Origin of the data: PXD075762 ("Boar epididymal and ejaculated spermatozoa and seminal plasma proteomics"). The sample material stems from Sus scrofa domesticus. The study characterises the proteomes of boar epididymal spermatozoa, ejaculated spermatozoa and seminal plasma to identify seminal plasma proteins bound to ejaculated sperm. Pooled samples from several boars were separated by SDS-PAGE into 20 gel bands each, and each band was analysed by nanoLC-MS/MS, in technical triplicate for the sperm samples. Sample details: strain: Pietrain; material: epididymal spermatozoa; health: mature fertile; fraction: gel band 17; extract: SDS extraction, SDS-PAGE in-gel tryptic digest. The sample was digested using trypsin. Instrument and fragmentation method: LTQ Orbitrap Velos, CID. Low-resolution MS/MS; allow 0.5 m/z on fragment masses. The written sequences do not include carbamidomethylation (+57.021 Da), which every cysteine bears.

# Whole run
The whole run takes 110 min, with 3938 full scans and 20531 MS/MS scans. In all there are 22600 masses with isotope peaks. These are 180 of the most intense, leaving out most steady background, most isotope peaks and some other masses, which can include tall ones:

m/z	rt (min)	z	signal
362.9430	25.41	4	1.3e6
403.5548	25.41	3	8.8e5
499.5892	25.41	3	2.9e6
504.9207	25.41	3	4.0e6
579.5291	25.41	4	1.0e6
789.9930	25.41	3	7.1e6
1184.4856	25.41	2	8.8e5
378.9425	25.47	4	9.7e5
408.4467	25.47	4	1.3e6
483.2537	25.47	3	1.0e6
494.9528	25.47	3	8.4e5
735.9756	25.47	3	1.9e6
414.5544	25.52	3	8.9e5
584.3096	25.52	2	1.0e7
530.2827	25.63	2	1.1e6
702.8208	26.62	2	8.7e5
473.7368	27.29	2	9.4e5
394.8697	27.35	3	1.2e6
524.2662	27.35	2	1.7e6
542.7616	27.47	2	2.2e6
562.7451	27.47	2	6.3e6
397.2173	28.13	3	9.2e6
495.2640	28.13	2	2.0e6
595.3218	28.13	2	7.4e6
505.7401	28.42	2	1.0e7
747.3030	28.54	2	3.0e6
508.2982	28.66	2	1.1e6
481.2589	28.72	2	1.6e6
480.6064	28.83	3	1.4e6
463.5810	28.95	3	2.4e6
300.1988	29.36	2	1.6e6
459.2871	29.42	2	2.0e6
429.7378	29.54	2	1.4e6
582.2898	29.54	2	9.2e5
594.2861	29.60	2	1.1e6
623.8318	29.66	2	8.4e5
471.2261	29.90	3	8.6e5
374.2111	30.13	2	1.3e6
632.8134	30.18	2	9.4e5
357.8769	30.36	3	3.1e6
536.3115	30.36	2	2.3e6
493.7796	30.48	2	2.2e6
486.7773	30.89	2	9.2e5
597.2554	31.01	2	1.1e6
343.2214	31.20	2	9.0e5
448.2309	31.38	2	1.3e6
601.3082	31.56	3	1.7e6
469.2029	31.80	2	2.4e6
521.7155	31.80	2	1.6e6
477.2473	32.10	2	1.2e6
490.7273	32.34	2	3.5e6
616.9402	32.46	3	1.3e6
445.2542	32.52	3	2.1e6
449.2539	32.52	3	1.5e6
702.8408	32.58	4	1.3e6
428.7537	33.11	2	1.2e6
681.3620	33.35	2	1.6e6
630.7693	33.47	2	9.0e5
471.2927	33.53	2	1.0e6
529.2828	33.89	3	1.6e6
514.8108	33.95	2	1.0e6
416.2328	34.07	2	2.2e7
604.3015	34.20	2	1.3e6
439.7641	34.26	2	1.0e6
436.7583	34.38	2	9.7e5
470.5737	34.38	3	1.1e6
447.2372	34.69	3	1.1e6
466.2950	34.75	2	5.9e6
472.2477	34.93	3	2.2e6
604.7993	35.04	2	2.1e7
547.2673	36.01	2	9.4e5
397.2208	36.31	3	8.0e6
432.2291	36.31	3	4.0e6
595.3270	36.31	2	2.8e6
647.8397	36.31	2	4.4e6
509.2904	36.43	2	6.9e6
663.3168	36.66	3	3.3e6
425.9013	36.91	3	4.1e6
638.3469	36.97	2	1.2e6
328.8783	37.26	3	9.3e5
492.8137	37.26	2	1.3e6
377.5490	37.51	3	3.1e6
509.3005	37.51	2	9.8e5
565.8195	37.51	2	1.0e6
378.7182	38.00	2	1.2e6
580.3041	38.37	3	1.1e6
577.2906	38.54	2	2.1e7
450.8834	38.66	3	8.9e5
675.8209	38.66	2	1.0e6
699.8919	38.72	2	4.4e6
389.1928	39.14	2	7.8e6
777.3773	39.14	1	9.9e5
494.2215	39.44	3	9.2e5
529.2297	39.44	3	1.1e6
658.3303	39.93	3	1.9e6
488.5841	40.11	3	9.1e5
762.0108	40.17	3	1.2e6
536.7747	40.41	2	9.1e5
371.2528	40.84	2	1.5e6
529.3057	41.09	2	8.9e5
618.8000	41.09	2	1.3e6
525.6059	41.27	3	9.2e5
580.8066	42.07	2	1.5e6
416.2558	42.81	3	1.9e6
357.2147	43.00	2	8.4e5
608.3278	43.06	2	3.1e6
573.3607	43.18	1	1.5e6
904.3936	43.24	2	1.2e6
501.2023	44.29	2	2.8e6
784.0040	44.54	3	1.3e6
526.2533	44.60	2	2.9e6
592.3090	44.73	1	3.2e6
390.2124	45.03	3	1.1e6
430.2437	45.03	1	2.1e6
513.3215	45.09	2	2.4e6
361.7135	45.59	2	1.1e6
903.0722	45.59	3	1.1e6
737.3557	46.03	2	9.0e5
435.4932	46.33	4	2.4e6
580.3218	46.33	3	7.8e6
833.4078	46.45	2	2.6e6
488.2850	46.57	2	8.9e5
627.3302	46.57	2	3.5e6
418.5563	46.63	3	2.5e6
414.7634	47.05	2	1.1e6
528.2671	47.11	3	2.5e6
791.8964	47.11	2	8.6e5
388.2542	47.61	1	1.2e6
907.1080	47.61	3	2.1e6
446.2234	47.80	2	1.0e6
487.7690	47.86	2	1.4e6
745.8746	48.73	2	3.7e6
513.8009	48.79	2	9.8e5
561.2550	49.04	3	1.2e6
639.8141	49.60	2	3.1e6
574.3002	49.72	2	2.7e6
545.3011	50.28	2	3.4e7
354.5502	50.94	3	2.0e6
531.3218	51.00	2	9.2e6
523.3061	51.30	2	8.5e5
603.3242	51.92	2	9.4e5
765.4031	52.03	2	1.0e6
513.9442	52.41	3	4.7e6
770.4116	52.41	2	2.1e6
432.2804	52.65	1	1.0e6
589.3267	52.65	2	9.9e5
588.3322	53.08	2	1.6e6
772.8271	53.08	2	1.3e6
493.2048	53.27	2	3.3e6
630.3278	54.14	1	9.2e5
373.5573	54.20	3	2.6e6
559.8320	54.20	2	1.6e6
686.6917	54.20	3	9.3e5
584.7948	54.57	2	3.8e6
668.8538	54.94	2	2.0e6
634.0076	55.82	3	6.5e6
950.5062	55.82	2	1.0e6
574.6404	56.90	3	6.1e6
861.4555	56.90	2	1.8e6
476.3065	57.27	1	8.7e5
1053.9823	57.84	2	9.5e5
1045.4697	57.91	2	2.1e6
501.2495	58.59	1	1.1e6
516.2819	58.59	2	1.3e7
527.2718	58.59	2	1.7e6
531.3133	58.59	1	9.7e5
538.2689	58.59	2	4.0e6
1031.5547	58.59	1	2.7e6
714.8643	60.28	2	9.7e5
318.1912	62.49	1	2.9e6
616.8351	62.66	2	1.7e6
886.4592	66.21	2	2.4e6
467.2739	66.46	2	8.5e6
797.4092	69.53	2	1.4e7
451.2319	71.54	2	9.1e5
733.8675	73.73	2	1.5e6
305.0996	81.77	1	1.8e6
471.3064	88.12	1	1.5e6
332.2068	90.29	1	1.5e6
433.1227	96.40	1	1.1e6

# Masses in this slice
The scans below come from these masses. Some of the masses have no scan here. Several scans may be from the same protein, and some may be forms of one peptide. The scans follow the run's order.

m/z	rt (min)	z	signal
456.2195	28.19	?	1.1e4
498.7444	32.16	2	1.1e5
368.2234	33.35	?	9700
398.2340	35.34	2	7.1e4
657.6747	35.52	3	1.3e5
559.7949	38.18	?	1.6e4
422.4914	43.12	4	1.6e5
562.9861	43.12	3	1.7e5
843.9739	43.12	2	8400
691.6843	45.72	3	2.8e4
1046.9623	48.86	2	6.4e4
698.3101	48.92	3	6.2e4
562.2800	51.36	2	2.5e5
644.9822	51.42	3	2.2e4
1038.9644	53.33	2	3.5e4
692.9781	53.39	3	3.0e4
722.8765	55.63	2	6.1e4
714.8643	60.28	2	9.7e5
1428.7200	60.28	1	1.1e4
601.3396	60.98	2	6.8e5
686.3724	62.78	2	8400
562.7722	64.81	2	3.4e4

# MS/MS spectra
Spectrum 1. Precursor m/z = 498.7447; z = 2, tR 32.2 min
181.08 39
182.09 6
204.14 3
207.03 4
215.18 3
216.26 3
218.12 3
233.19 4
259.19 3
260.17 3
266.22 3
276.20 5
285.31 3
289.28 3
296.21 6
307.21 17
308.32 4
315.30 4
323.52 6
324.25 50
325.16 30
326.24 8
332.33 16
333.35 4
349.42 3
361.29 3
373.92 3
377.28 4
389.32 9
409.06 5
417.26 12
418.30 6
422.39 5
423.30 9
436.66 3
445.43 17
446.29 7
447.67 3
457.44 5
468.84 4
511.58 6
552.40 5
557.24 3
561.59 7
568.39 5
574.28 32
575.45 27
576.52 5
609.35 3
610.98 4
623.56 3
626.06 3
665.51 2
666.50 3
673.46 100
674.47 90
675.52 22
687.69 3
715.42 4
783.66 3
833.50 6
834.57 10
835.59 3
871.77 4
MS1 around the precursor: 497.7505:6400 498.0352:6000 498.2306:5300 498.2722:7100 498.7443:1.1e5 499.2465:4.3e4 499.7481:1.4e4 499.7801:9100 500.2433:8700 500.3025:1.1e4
Candidate peptides:
  YCVEINAK: 99%
Peak labels:
181.08 39 n/a
182.09 6 n/a
204.14 3 n/a
207.03 4 n/a
215.18 3 n/a
216.26 3 n/a
218.12 3 n/a
233.19 4 n/a
259.19 3 n/a
260.17 3 n/a
266.22 3 n/a
276.20 5 n/a
285.31 3 n/a
289.28 3 n/a
296.21 6 a2
307.21 17 b2-NH3
308.32 4 n/a
315.30 4 y3-NH3
323.52 6 n/a
324.25 50 b2
325.16 30 n/a
326.24 8 n/a
332.33 16 y3
333.35 4 n/a
349.42 3 n/a
361.29 3 n/a
373.92 3 n/a
377.28 4 n/a
389.32 9 n/a
409.06 5 n/a
417.26 12 y7++
418.30 6 n/a
422.39 5 n/a
423.30 9 b3
436.66 3 n/a
445.43 17 y4
446.29 7 y4 iso1
447.67 3 n/a
457.44 5 n/a
468.84 4 n/a
511.58 6 n/a
552.40 5 b4
557.24 3 n/a
561.59 7 n/a
568.39 5 n/a
574.28 32 y5
575.45 27 n/a
576.52 5 n/a
609.35 3 n/a
610.98 4 n/a
623.56 3 n/a
626.06 3 n/a
665.51 2 b5
666.50 3 n/a
673.46 100 y6
674.47 90 n/a
675.52 22 n/a
687.69 3 n/a
715.42 4 n/a
783.66 3 n/a
833.50 6 n/a
834.57 10 n/a
835.59 3 n/a
871.77 4 n/a

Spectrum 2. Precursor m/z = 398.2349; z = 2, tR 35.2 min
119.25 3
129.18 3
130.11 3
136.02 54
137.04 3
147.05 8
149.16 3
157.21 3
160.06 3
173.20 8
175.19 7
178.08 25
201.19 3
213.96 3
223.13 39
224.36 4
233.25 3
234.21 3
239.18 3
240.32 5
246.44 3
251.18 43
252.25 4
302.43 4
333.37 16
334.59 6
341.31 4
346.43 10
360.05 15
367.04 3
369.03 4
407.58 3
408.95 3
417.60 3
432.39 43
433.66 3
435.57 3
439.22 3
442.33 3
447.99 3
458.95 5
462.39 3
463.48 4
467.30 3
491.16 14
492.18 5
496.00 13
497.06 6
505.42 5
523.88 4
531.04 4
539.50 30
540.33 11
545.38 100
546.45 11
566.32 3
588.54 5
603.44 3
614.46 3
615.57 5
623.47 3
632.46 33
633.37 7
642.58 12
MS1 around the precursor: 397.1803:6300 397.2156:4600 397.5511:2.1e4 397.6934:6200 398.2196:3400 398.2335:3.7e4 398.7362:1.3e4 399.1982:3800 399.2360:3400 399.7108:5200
Candidate peptides:
  YSLVSVK: 99%
Peak labels:
119.25 3 n/a
129.18 3 y1-H2O
130.11 3 n/a
136.02 54 n/a
137.04 3 n/a
147.05 8 y1
149.16 3 n/a
157.21 3 n/a
160.06 3 n/a
173.20 8 n/a
175.19 7 n/a
178.08 25 n/a
201.19 3 n/a
213.96 3 n/a
223.13 39 a2
224.36 4 n/a
233.25 3 b2-H2O
234.21 3 n/a
239.18 3 n/a
240.32 5 n/a
246.44 3 n/a
251.18 43 b2
252.25 4 n/a
302.43 4 n/a
333.37 16 y3
334.59 6 n/a
341.31 4 n/a
346.43 10 n/a
360.05 15 n/a
367.04 3 n/a
369.03 4 n/a
407.58 3 n/a
408.95 3 n/a
417.60 3 n/a
432.39 43 y4
433.66 3 n/a
435.57 3 n/a
439.22 3 n/a
442.33 3 n/a
447.99 3 n/a
458.95 5 n/a
462.39 3 n/a
463.48 4 n/a
467.30 3 n/a
491.16 14 n/a
492.18 5 n/a
496.00 13 n/a
497.06 6 n/a
505.42 5 n/a
523.88 4 n/a
531.04 4 n/a
539.50 30 n/a
540.33 11 n/a
545.38 100 y5
546.45 11 y5 iso1
566.32 3 n/a
588.54 5 n/a
603.44 3 n/a
614.46 3 y6-H2O
615.57 5 n/a
623.47 3 n/a
632.46 33 y6
633.37 7 y6 iso1
642.58 12 n/a

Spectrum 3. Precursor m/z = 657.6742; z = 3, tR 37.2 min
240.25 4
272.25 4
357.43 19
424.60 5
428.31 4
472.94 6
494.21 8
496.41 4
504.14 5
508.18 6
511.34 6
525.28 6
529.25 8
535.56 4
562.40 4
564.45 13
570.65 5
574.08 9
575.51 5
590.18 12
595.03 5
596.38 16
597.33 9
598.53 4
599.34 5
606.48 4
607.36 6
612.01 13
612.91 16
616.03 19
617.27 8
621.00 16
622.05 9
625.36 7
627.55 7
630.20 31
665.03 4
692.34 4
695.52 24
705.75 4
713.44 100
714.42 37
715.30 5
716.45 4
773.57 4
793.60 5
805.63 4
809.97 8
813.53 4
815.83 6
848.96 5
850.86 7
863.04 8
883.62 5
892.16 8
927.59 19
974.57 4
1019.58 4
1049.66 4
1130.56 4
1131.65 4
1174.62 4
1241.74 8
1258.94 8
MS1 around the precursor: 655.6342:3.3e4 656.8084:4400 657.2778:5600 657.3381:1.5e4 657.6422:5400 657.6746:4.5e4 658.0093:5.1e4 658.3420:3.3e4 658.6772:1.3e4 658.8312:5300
Candidate peptides:
  AEKGPIVEM(ox)SSIPPSKDAV: 90%
Peak labels:
240.25 4 n/a
272.25 4 n/a
357.43 19 y7++
424.60 5 n/a
428.31 4 n/a
472.94 6 n/a
494.21 8 n/a
496.41 4 n/a
504.14 5 n/a
508.18 6 n/a
511.34 6 n/a
525.28 6 n/a
529.25 8 n/a
535.56 4 n/a
562.40 4 n/a
564.45 13 b11-H2O++
570.65 5 n/a
574.08 9 n/a
575.51 5 n/a
590.18 12 n/a
595.03 5 n/a
596.38 16 b6
597.33 9 n/a
598.53 4 n/a
599.34 5 y6-NH3
606.48 4 n/a
607.36 6 n/a
612.01 13 n/a
612.91 16 b18-H2O+++
616.03 19 n/a
617.27 8 n/a
621.00 16 b12-H2O++
622.05 9 n/a
625.36 7 n/a
627.55 7 n/a
630.20 31 b12++
665.03 4 n/a
692.34 4 n/a
695.52 24 b7
705.75 4 n/a
713.44 100 y7
714.42 37 y7 iso1
715.30 5 n/a
716.45 4 n/a
773.57 4 n/a
793.60 5 y15++
805.63 4 n/a
809.97 8 n/a
813.53 4 n/a
815.83 6 n/a
848.96 5 n/a
850.86 7 n/a
863.04 8 n/a
883.62 5 n/a
892.16 8 b17++
927.59 19 b18++
974.57 4 n/a
1019.58 4 n/a
1049.66 4 n/a
1130.56 4 n/a
1131.65 4 n/a
1174.62 4 n/a
1241.74 8 n/a
1258.94 8 n/a

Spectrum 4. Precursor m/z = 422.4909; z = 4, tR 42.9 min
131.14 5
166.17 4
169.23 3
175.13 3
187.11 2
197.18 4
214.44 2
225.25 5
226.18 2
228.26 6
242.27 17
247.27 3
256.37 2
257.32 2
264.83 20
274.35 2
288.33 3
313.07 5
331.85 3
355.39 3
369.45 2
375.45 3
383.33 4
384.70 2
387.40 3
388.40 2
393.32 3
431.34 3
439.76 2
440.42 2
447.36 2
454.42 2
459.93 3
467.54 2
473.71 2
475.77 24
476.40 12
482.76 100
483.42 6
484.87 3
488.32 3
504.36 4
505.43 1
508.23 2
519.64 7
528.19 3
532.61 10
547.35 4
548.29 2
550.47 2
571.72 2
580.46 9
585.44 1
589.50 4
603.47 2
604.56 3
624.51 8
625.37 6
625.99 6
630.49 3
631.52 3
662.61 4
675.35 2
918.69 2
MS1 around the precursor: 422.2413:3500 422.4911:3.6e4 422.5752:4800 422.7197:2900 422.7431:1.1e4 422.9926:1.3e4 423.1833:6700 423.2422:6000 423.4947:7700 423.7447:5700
Candidate peptides:
  IQPVWIGLHDPQKR: 99%
Peak labels:
131.14 5 n/a
166.17 4 n/a
169.23 3 n/a
175.13 3 y1
187.11 2 n/a
197.18 4 n/a
214.44 2 n/a
225.25 5 b2-NH3
226.18 2 n/a
228.26 6 n/a
242.27 17 b2
247.27 3 n/a
256.37 2 n/a
257.32 2 n/a
264.83 20 y4++
274.35 2 n/a
288.33 3 n/a
313.07 5 n/a
331.85 3 n/a
355.39 3 n/a
369.45 2 n/a
375.45 3 n/a
383.33 4 n/a
384.70 2 n/a
387.40 3 n/a
388.40 2 n/a
393.32 3 n/a
431.34 3 y3
439.76 2 n/a
440.42 2 n/a
447.36 2 y7++
454.42 2 n/a
459.93 3 n/a
467.54 2 n/a
473.71 2 n/a
475.77 24 y8++
476.40 12 n/a
482.76 100 y12+++
483.42 6 n/a
484.87 3 n/a
488.32 3 n/a
504.36 4 n/a
505.43 1 n/a
508.23 2 n/a
519.64 7 n/a
528.19 3 n/a
532.61 10 y9++
547.35 4 n/a
548.29 2 n/a
550.47 2 n/a
571.72 2 n/a
580.46 9 b10++
585.44 1 n/a
589.50 4 n/a
603.47 2 n/a
604.56 3 n/a
624.51 8 b5
625.37 6 n/a
625.99 6 n/a
630.49 3 n/a
631.52 3 n/a
662.61 4 n/a
675.35 2 n/a
918.69 2 n/a

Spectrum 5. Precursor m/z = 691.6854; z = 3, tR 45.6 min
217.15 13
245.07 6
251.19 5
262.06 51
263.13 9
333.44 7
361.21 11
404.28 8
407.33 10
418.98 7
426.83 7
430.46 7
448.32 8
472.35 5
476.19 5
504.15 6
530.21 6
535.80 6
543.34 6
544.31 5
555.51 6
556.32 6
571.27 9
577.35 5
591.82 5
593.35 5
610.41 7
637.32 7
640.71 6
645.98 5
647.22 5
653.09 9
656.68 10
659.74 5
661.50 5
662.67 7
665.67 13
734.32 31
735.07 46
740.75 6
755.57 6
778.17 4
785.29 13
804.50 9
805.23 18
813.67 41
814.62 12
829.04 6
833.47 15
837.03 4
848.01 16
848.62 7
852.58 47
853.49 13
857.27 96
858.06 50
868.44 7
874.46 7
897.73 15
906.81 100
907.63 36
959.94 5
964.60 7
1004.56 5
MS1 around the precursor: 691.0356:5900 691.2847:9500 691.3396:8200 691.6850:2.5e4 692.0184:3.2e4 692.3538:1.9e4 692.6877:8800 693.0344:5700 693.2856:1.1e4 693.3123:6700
Candidate peptides:
  FNVSGTPQQYVPYSTTRK: 99%
Peak labels:
217.15 13 n/a
245.07 6 b2-NH3
251.19 5 n/a
262.06 51 b2
263.13 9 n/a
333.44 7 n/a
361.21 11 b3
404.28 8 y3
407.33 10 n/a
418.98 7 n/a
426.83 7 n/a
430.46 7 n/a
448.32 8 b4
472.35 5 n/a
476.19 5 n/a
504.15 6 n/a
530.21 6 n/a
535.80 6 n/a
543.34 6 n/a
544.31 5 n/a
555.51 6 n/a
556.32 6 n/a
571.27 9 n/a
577.35 5 n/a
591.82 5 n/a
593.35 5 n/a
610.41 7 n/a
637.32 7 n/a
640.71 6 n/a
645.98 5 n/a
647.22 5 n/a
653.09 9 n/a
656.68 10 n/a
659.74 5 n/a
661.50 5 n/a
662.67 7 n/a
665.67 13 n/a
734.32 31 y12++
735.07 46 n/a
740.75 6 n/a
755.57 6 y6
778.17 4 n/a
785.29 13 y13++ or b14++
804.50 9 y14-H2O++
805.23 18 n/a
813.67 41 y14++
814.62 12 n/a
829.04 6 n/a
833.47 15 n/a
837.03 4 n/a
848.01 16 y15-H2O++
848.62 7 n/a
852.58 47 y7
853.49 13 y7 iso1
857.27 96 y15++
858.06 50 n/a
868.44 7 n/a
874.46 7 n/a
897.73 15 y16-H2O++
906.81 100 y16++
907.63 36 n/a
959.94 5 n/a
964.60 7 n/a
1004.56 5 n/a

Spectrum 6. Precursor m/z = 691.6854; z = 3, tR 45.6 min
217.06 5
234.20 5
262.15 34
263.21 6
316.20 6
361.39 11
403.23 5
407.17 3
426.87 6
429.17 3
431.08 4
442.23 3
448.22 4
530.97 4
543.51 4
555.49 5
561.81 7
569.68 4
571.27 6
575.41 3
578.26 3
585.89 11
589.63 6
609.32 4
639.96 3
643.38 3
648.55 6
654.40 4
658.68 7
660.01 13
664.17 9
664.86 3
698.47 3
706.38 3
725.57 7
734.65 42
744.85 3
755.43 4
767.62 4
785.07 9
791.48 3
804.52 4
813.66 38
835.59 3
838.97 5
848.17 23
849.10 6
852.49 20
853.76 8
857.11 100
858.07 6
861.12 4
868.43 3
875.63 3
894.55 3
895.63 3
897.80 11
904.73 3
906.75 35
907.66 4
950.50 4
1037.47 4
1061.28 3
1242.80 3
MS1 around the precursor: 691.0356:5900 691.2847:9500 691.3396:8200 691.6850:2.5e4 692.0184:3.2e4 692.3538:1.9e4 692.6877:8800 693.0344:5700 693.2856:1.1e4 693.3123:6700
The same precursor as scan 5 and at about the same time. The peaks in common include that scan's b3, b4, y6, y7, y12++, y14++, y15++ and y16++.
Candidate peptides:
  FNVSGTPQQYVPYSTTRK: 90%
Peak labels:
217.06 5 n/a
234.20 5 a2
262.15 34 b2
263.21 6 n/a
316.20 6 n/a
361.39 11 b3
403.23 5 n/a
407.17 3 n/a
426.87 6 n/a
429.17 3 n/a
431.08 4 n/a
442.23 3 n/a
448.22 4 b4
530.97 4 n/a
543.51 4 n/a
555.49 5 n/a
561.81 7 b10++
569.68 4 n/a
571.27 6 n/a
575.41 3 n/a
578.26 3 n/a
585.89 11 n/a
589.63 6 n/a
609.32 4 n/a
639.96 3 n/a
643.38 3 n/a
648.55 6 n/a
654.40 4 n/a
658.68 7 n/a
660.01 13 b12++
664.17 9 n/a
664.86 3 n/a
698.47 3 n/a
706.38 3 n/a
725.57 7 n/a
734.65 42 y12++
744.85 3 n/a
755.43 4 y6
767.62 4 n/a
785.07 9 y13++ or b14++
791.48 3 n/a
804.52 4 n/a
813.66 38 y14++
835.59 3 n/a
838.97 5 n/a
848.17 23 y15-H2O++
849.10 6 n/a
852.49 20 y7
853.76 8 n/a
857.11 100 y15++
858.07 6 n/a
861.12 4 n/a
868.43 3 n/a
875.63 3 n/a
894.55 3 n/a
895.63 3 n/a
897.80 11 y16-H2O++ or y16-NH3++
904.73 3 n/a
906.75 35 y16++
907.66 4 n/a
950.50 4 n/a
1037.47 4 n/a
1061.28 3 n/a
1242.80 3 y10

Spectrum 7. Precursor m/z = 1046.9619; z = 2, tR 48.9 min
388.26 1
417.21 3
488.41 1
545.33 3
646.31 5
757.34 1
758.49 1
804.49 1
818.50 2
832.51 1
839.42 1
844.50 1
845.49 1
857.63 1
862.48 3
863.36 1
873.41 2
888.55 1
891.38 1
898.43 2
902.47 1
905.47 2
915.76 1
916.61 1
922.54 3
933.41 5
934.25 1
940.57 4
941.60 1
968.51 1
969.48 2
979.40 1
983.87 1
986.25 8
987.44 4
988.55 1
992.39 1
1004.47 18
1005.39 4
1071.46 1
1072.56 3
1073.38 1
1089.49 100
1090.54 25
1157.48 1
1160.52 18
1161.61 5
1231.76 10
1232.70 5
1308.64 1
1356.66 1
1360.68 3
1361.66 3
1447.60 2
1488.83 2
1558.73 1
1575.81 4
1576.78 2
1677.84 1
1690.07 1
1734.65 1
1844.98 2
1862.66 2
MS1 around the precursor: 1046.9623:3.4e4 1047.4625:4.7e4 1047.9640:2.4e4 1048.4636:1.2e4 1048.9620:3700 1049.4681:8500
Candidate peptides:
  M(ox)AADLSQEAAPCWTGAGQGR: 99%
Peak labels:
388.26 1 n/a
417.21 3 y4
488.41 1 n/a
545.33 3 y6
646.31 5 y7
757.34 1 n/a
758.49 1 n/a
804.49 1 n/a
818.50 2 n/a
832.51 1 n/a
839.42 1 n/a
844.50 1 n/a
845.49 1 n/a
857.63 1 n/a
862.48 3 b8
863.36 1 b8 iso1
873.41 2 n/a
888.55 1 n/a
891.38 1 n/a
898.43 2 n/a
902.47 1 n/a
905.47 2 n/a
915.76 1 n/a
916.61 1 n/a
922.54 3 n/a
933.41 5 b9
934.25 1 b9 iso1
940.57 4 n/a
941.60 1 n/a
968.51 1 n/a
969.48 2 n/a
979.40 1 n/a
983.87 1 n/a
986.25 8 n/a
987.44 4 n/a
988.55 1 n/a
992.39 1 n/a
1004.47 18 b10
1005.39 4 b10 iso1
1071.46 1 n/a
1072.56 3 y10-NH3
1073.38 1 y10-NH3 iso1
1089.49 100 y10
1090.54 25 y10 iso1
1157.48 1 n/a
1160.52 18 y11
1161.61 5 y11 iso1
1231.76 10 y12
1232.70 5 y12 iso1
1308.64 1 n/a
1356.66 1 n/a
1360.68 3 y13
1361.66 3 n/a
1447.60 2 b13
1488.83 2 y14
1558.73 1 n/a
1575.81 4 y15
1576.78 2 y15 iso1
1677.84 1 n/a
1690.07 1 n/a
1734.65 1 n/a
1844.98 2 n/a
1862.66 2 n/a

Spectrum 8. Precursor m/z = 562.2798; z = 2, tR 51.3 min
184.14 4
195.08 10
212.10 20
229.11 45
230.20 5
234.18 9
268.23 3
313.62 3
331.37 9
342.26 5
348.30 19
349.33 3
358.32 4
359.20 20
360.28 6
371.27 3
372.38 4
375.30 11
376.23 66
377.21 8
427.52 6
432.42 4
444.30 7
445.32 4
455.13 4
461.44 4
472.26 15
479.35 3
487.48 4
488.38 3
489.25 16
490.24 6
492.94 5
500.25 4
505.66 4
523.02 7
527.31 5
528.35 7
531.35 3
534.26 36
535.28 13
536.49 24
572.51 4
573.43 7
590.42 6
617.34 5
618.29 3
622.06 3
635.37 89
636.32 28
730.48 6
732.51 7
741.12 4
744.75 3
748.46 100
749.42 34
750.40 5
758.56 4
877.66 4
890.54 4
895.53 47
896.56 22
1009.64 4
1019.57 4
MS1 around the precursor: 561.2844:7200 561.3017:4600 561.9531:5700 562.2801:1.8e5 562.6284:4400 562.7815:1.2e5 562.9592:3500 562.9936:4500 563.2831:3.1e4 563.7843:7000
Candidate peptides:
  NNFLTWNSK: 99%
Peak labels:
184.14 4 n/a
195.08 10 n/a
212.10 20 b2-NH3
229.11 45 b2
230.20 5 n/a
234.18 9 y2
268.23 3 n/a
313.62 3 n/a
331.37 9 n/a
342.26 5 n/a
348.30 19 y3 or a3
349.33 3 n/a
358.32 4 b3-H2O
359.20 20 b3-NH3
360.28 6 b3-NH3 iso1
371.27 3 n/a
372.38 4 n/a
375.30 11 n/a
376.23 66 b3
377.21 8 b3 iso1
427.52 6 n/a
432.42 4 n/a
444.30 7 n/a
445.32 4 n/a
455.13 4 n/a
461.44 4 n/a
472.26 15 b4-NH3
479.35 3 n/a
487.48 4 n/a
488.38 3 n/a
489.25 16 b4
490.24 6 b4 iso1
492.94 5 n/a
500.25 4 n/a
505.66 4 n/a
523.02 7 n/a
527.31 5 n/a
528.35 7 n/a
531.35 3 n/a
534.26 36 y4
535.28 13 y4 iso1
536.49 24 n/a
572.51 4 n/a
573.43 7 n/a
590.42 6 b5
617.34 5 y5-H2O
618.29 3 n/a
622.06 3 n/a
635.37 89 y5
636.32 28 y5 iso1
730.48 6 y6-H2O
732.51 7 n/a
741.12 4 n/a
744.75 3 n/a
748.46 100 y6
749.42 34 y6 iso1
750.40 5 n/a
758.56 4 n/a
877.66 4 n/a
890.54 4 b7
895.53 47 y7
896.56 22 y7 iso1
1009.64 4 y8
1019.57 4 n/a

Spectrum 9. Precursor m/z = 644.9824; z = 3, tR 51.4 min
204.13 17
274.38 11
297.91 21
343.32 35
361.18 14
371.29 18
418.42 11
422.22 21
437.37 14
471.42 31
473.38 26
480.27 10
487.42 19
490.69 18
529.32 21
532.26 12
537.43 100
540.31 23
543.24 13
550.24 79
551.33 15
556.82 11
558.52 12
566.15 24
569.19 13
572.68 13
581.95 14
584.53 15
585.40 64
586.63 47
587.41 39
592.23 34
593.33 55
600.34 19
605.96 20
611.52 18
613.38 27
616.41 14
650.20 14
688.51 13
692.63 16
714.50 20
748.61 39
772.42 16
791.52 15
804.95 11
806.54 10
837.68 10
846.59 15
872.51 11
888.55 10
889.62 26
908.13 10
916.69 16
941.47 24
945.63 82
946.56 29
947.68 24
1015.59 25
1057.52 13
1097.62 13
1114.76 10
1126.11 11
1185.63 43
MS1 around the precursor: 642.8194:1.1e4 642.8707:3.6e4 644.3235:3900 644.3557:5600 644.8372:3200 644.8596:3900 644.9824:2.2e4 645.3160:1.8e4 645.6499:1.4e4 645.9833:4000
Candidate peptides: unassigned

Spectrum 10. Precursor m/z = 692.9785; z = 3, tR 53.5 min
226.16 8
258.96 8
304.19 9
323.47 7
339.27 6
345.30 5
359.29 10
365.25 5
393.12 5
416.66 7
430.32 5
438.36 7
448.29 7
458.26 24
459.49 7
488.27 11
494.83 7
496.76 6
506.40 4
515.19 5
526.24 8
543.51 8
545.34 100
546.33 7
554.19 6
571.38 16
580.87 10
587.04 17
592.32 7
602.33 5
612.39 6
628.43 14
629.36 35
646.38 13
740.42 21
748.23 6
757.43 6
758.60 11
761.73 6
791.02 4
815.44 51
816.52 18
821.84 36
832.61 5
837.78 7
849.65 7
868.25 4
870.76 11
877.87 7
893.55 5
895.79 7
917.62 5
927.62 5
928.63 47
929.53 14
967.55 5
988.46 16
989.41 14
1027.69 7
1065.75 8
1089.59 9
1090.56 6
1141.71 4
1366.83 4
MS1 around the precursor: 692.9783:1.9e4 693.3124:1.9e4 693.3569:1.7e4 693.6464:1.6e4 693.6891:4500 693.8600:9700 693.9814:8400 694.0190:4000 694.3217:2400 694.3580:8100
Compared with scan 7, this peptide measures about 16.00 Da lighter. Recurring here: scan 7's y6, y7 and y10. Moved by the same mass: scan 7's b10 to 988.46.
Candidate peptides:
  MAADLSQEAAPCWTGAGQGR: 90%
Peak labels:
226.16 8 n/a
258.96 8 n/a
304.19 9 n/a
323.47 7 n/a
339.27 6 n/a
345.30 5 n/a
359.29 10 b7++
365.25 5 n/a
393.12 5 n/a
416.66 7 n/a
430.32 5 n/a
438.36 7 n/a
448.29 7 n/a
458.26 24 n/a
459.49 7 n/a
488.27 11 y5
494.83 7 b10++
496.76 6 y9++
506.40 4 n/a
515.19 5 n/a
526.24 8 n/a
543.51 8 b11++
545.34 100 y6
546.33 7 y6 iso1
554.19 6 n/a
571.38 16 b6-H2O
580.87 10 y11++
587.04 17 n/a
592.32 7 n/a
602.33 5 n/a
612.39 6 n/a
628.43 14 y7-H2O
629.36 35 y7-NH3
646.38 13 y7
740.42 21 n/a
748.23 6 n/a
757.43 6 n/a
758.60 11 n/a
761.73 6 n/a
791.02 4 n/a
815.44 51 y8-NH3
816.52 18 y8-NH3 iso1
821.84 36 b16-H2O++
832.61 5 n/a
837.78 7 n/a
849.65 7 n/a
868.25 4 n/a
870.76 11 n/a
877.87 7 n/a
893.55 5 y17-H2O++
895.79 7 n/a
917.62 5 n/a
927.62 5 n/a
928.63 47 n/a
929.53 14 n/a
967.55 5 n/a
988.46 16 b10
989.41 14 n/a
1027.69 7 n/a
1065.75 8 n/a
1089.59 9 y10
1090.56 6 y10 iso1
1141.71 4 n/a
1366.83 4 n/a

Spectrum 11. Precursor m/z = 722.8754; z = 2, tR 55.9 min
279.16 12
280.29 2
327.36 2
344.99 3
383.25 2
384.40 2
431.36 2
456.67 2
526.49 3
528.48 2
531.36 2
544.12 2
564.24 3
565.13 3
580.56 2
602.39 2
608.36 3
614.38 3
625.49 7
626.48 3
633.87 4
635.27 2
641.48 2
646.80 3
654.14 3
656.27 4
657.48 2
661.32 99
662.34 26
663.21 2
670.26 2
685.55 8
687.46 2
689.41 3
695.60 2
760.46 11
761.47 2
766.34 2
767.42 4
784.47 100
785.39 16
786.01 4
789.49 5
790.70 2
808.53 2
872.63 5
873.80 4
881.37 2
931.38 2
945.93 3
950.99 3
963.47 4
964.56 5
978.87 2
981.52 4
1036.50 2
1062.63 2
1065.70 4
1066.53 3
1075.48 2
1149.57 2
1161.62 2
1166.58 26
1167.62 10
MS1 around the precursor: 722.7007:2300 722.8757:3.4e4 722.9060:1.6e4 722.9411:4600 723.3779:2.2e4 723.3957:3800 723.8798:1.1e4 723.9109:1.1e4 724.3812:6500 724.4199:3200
Candidate peptides:
  KIQEWVPPSTPY: 99%
Peak labels:
279.16 12 y2
280.29 2 n/a
327.36 2 n/a
344.99 3 n/a
383.25 2 n/a
384.40 2 n/a
431.36 2 n/a
456.67 2 n/a
526.49 3 n/a
528.48 2 n/a
531.36 2 n/a
544.12 2 n/a
564.24 3 y5
565.13 3 n/a
580.56 2 n/a
602.39 2 n/a
608.36 3 n/a
614.38 3 n/a
625.49 7 n/a
626.48 3 n/a
633.87 4 n/a
635.27 2 n/a
641.48 2 n/a
646.80 3 n/a
654.14 3 n/a
656.27 4 n/a
657.48 2 n/a
661.32 99 y6
662.34 26 y6 iso1
663.21 2 n/a
670.26 2 n/a
685.55 8 b5
687.46 2 n/a
689.41 3 n/a
695.60 2 n/a
760.46 11 y7
761.47 2 y7 iso1
766.34 2 n/a
767.42 4 b6-NH3
784.47 100 b6
785.39 16 b6 iso1
786.01 4 n/a
789.49 5 n/a
790.70 2 n/a
808.53 2 n/a
872.63 5 n/a
873.80 4 n/a
881.37 2 n/a
931.38 2 n/a
945.93 3 n/a
950.99 3 n/a
963.47 4 n/a
964.56 5 n/a
978.87 2 n/a
981.52 4 n/a
1036.50 2 n/a
1062.63 2 n/a
1065.70 4 b9
1066.53 3 b9 iso1
1075.48 2 n/a
1149.57 2 b10-NH3
1161.62 2 n/a
1166.58 26 b10
1167.62 10 b10 iso1

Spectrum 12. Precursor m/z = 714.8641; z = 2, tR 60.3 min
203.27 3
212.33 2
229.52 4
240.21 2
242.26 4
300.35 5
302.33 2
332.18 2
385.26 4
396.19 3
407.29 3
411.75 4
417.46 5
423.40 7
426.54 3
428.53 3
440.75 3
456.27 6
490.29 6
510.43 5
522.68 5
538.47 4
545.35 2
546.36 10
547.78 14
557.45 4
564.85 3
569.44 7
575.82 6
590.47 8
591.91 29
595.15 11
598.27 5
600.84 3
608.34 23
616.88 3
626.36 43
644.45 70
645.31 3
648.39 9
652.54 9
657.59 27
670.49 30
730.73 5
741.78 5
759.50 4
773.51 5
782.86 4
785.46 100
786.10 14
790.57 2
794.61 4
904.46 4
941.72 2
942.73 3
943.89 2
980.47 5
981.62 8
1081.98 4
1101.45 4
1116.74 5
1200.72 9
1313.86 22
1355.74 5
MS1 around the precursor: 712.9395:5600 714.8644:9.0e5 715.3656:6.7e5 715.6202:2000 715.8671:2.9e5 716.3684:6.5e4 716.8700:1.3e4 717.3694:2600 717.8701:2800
Candidate peptides:
  QVTESVPDSGTVLP: 98%
Peak labels:
203.27 3 n/a
212.33 2 y2-NH3
229.52 4 n/a
240.21 2 n/a
242.26 4 n/a
300.35 5 n/a
302.33 2 n/a
332.18 2 n/a
385.26 4 n/a
396.19 3 n/a
407.29 3 n/a
411.75 4 n/a
417.46 5 n/a
423.40 7 n/a
426.54 3 n/a
428.53 3 n/a
440.75 3 n/a
456.27 6 n/a
490.29 6 n/a
510.43 5 n/a
522.68 5 n/a
538.47 4 n/a
545.35 2 b5
546.36 10 n/a
547.78 14 n/a
557.45 4 n/a
564.85 3 n/a
569.44 7 n/a
575.82 6 n/a
590.47 8 n/a
591.91 29 n/a
595.15 11 n/a
598.27 5 n/a
600.84 3 n/a
608.34 23 n/a
616.88 3 n/a
626.36 43 b6-H2O
644.45 70 b6
645.31 3 b6 iso1
648.39 9 n/a
652.54 9 n/a
657.59 27 n/a
670.49 30 y7-H2O
730.73 5 n/a
741.78 5 n/a
759.50 4 n/a
773.51 5 n/a
782.86 4 n/a
785.46 100 y8
786.10 14 n/a
790.57 2 n/a
794.61 4 n/a
904.46 4 n/a
941.72 2 n/a
942.73 3 n/a
943.89 2 n/a
980.47 5 n/a
981.62 8 n/a
1081.98 4 n/a
1101.45 4 b11
1116.74 5 n/a
1200.72 9 b12
1313.86 22 b13
1355.74 5 n/a

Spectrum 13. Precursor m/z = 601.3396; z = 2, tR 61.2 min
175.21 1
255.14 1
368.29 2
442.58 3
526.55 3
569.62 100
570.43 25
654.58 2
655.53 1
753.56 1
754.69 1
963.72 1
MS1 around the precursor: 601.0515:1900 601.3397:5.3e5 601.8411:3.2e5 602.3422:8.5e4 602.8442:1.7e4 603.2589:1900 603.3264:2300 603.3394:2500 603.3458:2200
Candidate peptides:
  (ac)-M(ox)ELVQVLRR: 90%
Peak labels:
175.21 1 y1
255.14 1 n/a
368.29 2 n/a
442.58 3 y7++
526.55 3 y4-NH3
569.62 100 n/a
570.43 25 n/a
654.58 2 n/a
655.53 1 n/a
753.56 1 n/a
754.69 1 n/a
963.72 1 n/a

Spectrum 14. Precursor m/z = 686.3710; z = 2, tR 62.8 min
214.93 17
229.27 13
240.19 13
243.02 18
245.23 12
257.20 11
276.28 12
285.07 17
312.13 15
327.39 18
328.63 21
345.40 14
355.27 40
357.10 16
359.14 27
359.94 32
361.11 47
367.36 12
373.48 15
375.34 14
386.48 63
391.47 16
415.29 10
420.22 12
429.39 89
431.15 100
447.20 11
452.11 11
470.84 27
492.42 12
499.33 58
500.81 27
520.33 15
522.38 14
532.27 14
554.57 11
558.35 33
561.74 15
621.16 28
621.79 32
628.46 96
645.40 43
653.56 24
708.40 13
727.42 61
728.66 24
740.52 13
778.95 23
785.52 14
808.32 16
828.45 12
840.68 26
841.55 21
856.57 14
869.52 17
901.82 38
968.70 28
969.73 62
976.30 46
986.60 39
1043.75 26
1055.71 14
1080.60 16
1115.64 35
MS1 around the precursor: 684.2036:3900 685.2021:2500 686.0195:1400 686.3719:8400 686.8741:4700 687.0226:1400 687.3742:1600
Candidate peptides:
  NAAFQLVELGPGR: 99%
Peak labels:
214.93 17 n/a
229.27 13 a3
240.19 13 b3-NH3
243.02 18 n/a
245.23 12 n/a
257.20 11 b3
276.28 12 n/a
285.07 17 n/a
312.13 15 n/a
327.39 18 n/a
328.63 21 n/a
345.40 14 n/a
355.27 40 n/a
357.10 16 n/a
359.14 27 n/a
359.94 32 n/a
361.11 47 n/a
367.36 12 n/a
373.48 15 n/a
375.34 14 n/a
386.48 63 y4
391.47 16 n/a
415.29 10 n/a
420.22 12 n/a
429.39 89 n/a
431.15 100 n/a
447.20 11 n/a
452.11 11 n/a
470.84 27 n/a
492.42 12 n/a
499.33 58 y5
500.81 27 n/a
520.33 15 n/a
522.38 14 n/a
532.27 14 b5
554.57 11 n/a
558.35 33 y10++
561.74 15 n/a
621.16 28 n/a
621.79 32 n/a
628.46 96 y6
645.40 43 b6
653.56 24 n/a
708.40 13 n/a
727.42 61 y7
728.66 24 n/a
740.52 13 n/a
778.95 23 n/a
785.52 14 n/a
808.32 16 n/a
828.45 12 n/a
840.68 26 y8
841.55 21 n/a
856.57 14 b8-NH3
869.52 17 n/a
901.82 38 n/a
968.70 28 y9
969.73 62 n/a
976.30 46 n/a
986.60 39 b9
1043.75 26 b10
1055.71 14 n/a
1080.60 16 n/a
1115.64 35 y10

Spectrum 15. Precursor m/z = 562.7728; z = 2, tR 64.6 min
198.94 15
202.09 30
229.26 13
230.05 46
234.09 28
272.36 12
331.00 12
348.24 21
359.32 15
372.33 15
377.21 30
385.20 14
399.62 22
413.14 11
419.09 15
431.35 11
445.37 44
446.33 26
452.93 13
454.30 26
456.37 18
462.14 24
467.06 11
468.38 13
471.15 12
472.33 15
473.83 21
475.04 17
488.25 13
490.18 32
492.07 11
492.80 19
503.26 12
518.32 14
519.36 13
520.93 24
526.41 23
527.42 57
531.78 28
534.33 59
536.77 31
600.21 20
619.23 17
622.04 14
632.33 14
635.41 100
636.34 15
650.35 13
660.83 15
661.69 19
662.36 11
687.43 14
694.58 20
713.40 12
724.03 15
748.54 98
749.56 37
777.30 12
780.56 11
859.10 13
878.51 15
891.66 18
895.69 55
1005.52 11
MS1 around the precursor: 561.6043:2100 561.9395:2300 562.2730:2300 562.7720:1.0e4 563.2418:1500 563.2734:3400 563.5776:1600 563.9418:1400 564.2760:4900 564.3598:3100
Against scan 8, the neutral mass is about 0.99 Da heavier. Shared peaks include that scan's y2, y4, y5, y6 and y7.
Candidate peptides:
  N(deam)NFLTWNSK: 60%
  NN(deam)FLTWNSK: 35%
Too few site-determining ions to place the modification firmly.
Peak labels, assuming the first:
198.94 15 n/a
202.09 30 a2
229.26 13 n/a
230.05 46 b2
234.09 28 y2
272.36 12 n/a
331.00 12 n/a
348.24 21 y3
359.32 15 b3-H2O
372.33 15 n/a
377.21 30 b3
385.20 14 n/a
399.62 22 n/a
413.14 11 n/a
419.09 15 n/a
431.35 11 n/a
445.37 44 n/a
446.33 26 n/a
452.93 13 n/a
454.30 26 n/a
456.37 18 n/a
462.14 24 n/a
467.06 11 n/a
468.38 13 n/a
471.15 12 n/a
472.33 15 b4-H2O
473.83 21 n/a
475.04 17 n/a
488.25 13 n/a
490.18 32 b4
492.07 11 n/a
492.80 19 n/a
503.26 12 n/a
518.32 14 n/a
519.36 13 n/a
520.93 24 n/a
526.41 23 n/a
527.42 57 n/a
531.78 28 n/a
534.33 59 y4
536.77 31 n/a
600.21 20 n/a
619.23 17 n/a
622.04 14 n/a
632.33 14 n/a
635.41 100 y5
636.34 15 y5 iso1
650.35 13 n/a
660.83 15 n/a
661.69 19 n/a
662.36 11 n/a
687.43 14 n/a
694.58 20 n/a
713.40 12 n/a
724.03 15 n/a
748.54 98 y6
749.56 37 y6 iso1
777.30 12 b6
780.56 11 n/a
859.10 13 n/a
878.51 15 y7-NH3
891.66 18 n/a
895.69 55 y7
1005.52 11 n/a

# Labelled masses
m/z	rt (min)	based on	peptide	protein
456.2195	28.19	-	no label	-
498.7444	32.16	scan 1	YCVEINAK	REG4
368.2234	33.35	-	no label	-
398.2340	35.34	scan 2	YSLVSVK	A-kinase anchor 110kDa C-terminal domain-containing protein (A0A8D1C9E9)
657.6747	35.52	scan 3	AEKGPIVEM(ox)SSIPPSKDAV	SLC2A3
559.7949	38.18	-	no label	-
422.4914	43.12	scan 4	IQPVWIGLHDPQKR	REG4
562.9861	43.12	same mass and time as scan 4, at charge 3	IQPVWIGLHDPQKR	REG4
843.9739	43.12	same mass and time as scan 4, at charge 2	IQPVWIGLHDPQKR	REG4
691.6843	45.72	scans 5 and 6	FNVSGTPQQYVPYSTTRK	NDUFA12
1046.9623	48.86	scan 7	M(ox)AADLSQEAAPCWTGAGQGR	GPC2
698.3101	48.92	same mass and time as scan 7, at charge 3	M(ox)AADLSQEAAPCWTGAGQGR	GPC2
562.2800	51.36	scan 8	NNFLTWNSK	REG4
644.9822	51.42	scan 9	no label	-
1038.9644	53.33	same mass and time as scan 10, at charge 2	MAADLSQEAAPCWTGAGQGR	GPC2
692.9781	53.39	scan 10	MAADLSQEAAPCWTGAGQGR	GPC2
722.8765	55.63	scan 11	KIQEWVPPSTPY	NDUFA12
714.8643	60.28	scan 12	QVTESVPDSGTVLP	CUTA
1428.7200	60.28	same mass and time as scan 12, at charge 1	QVTESVPDSGTVLP	CUTA
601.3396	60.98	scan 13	(ac)-M(ox)ELVQVLRR	NDUFA12
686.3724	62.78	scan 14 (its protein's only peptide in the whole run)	NAAFQLVELGPGR	Protein arginine methyltransferase NDUFAF7 (A0A481DL46) (rests on one peptide)
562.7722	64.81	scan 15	N(deam)NFLTWNSK (site uncertain)	REG4

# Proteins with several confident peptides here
- Scans 1, 4, 8 and 15: 3 peptides of Rerating family member 4 (REG4, A0A8D1F7Q1). These scans cover residues 89-102 and 128-144 of its 158 residues.
- Scans 5, 6, 11 and 13: 3 peptides of NADH dehydrogenase [ubiquinone] 1 alpha subcomplex subunit 12 (NDUFA12, A0A4X1SJF2). These scans cover residues 1-9 and 115-144 of its 145 residues.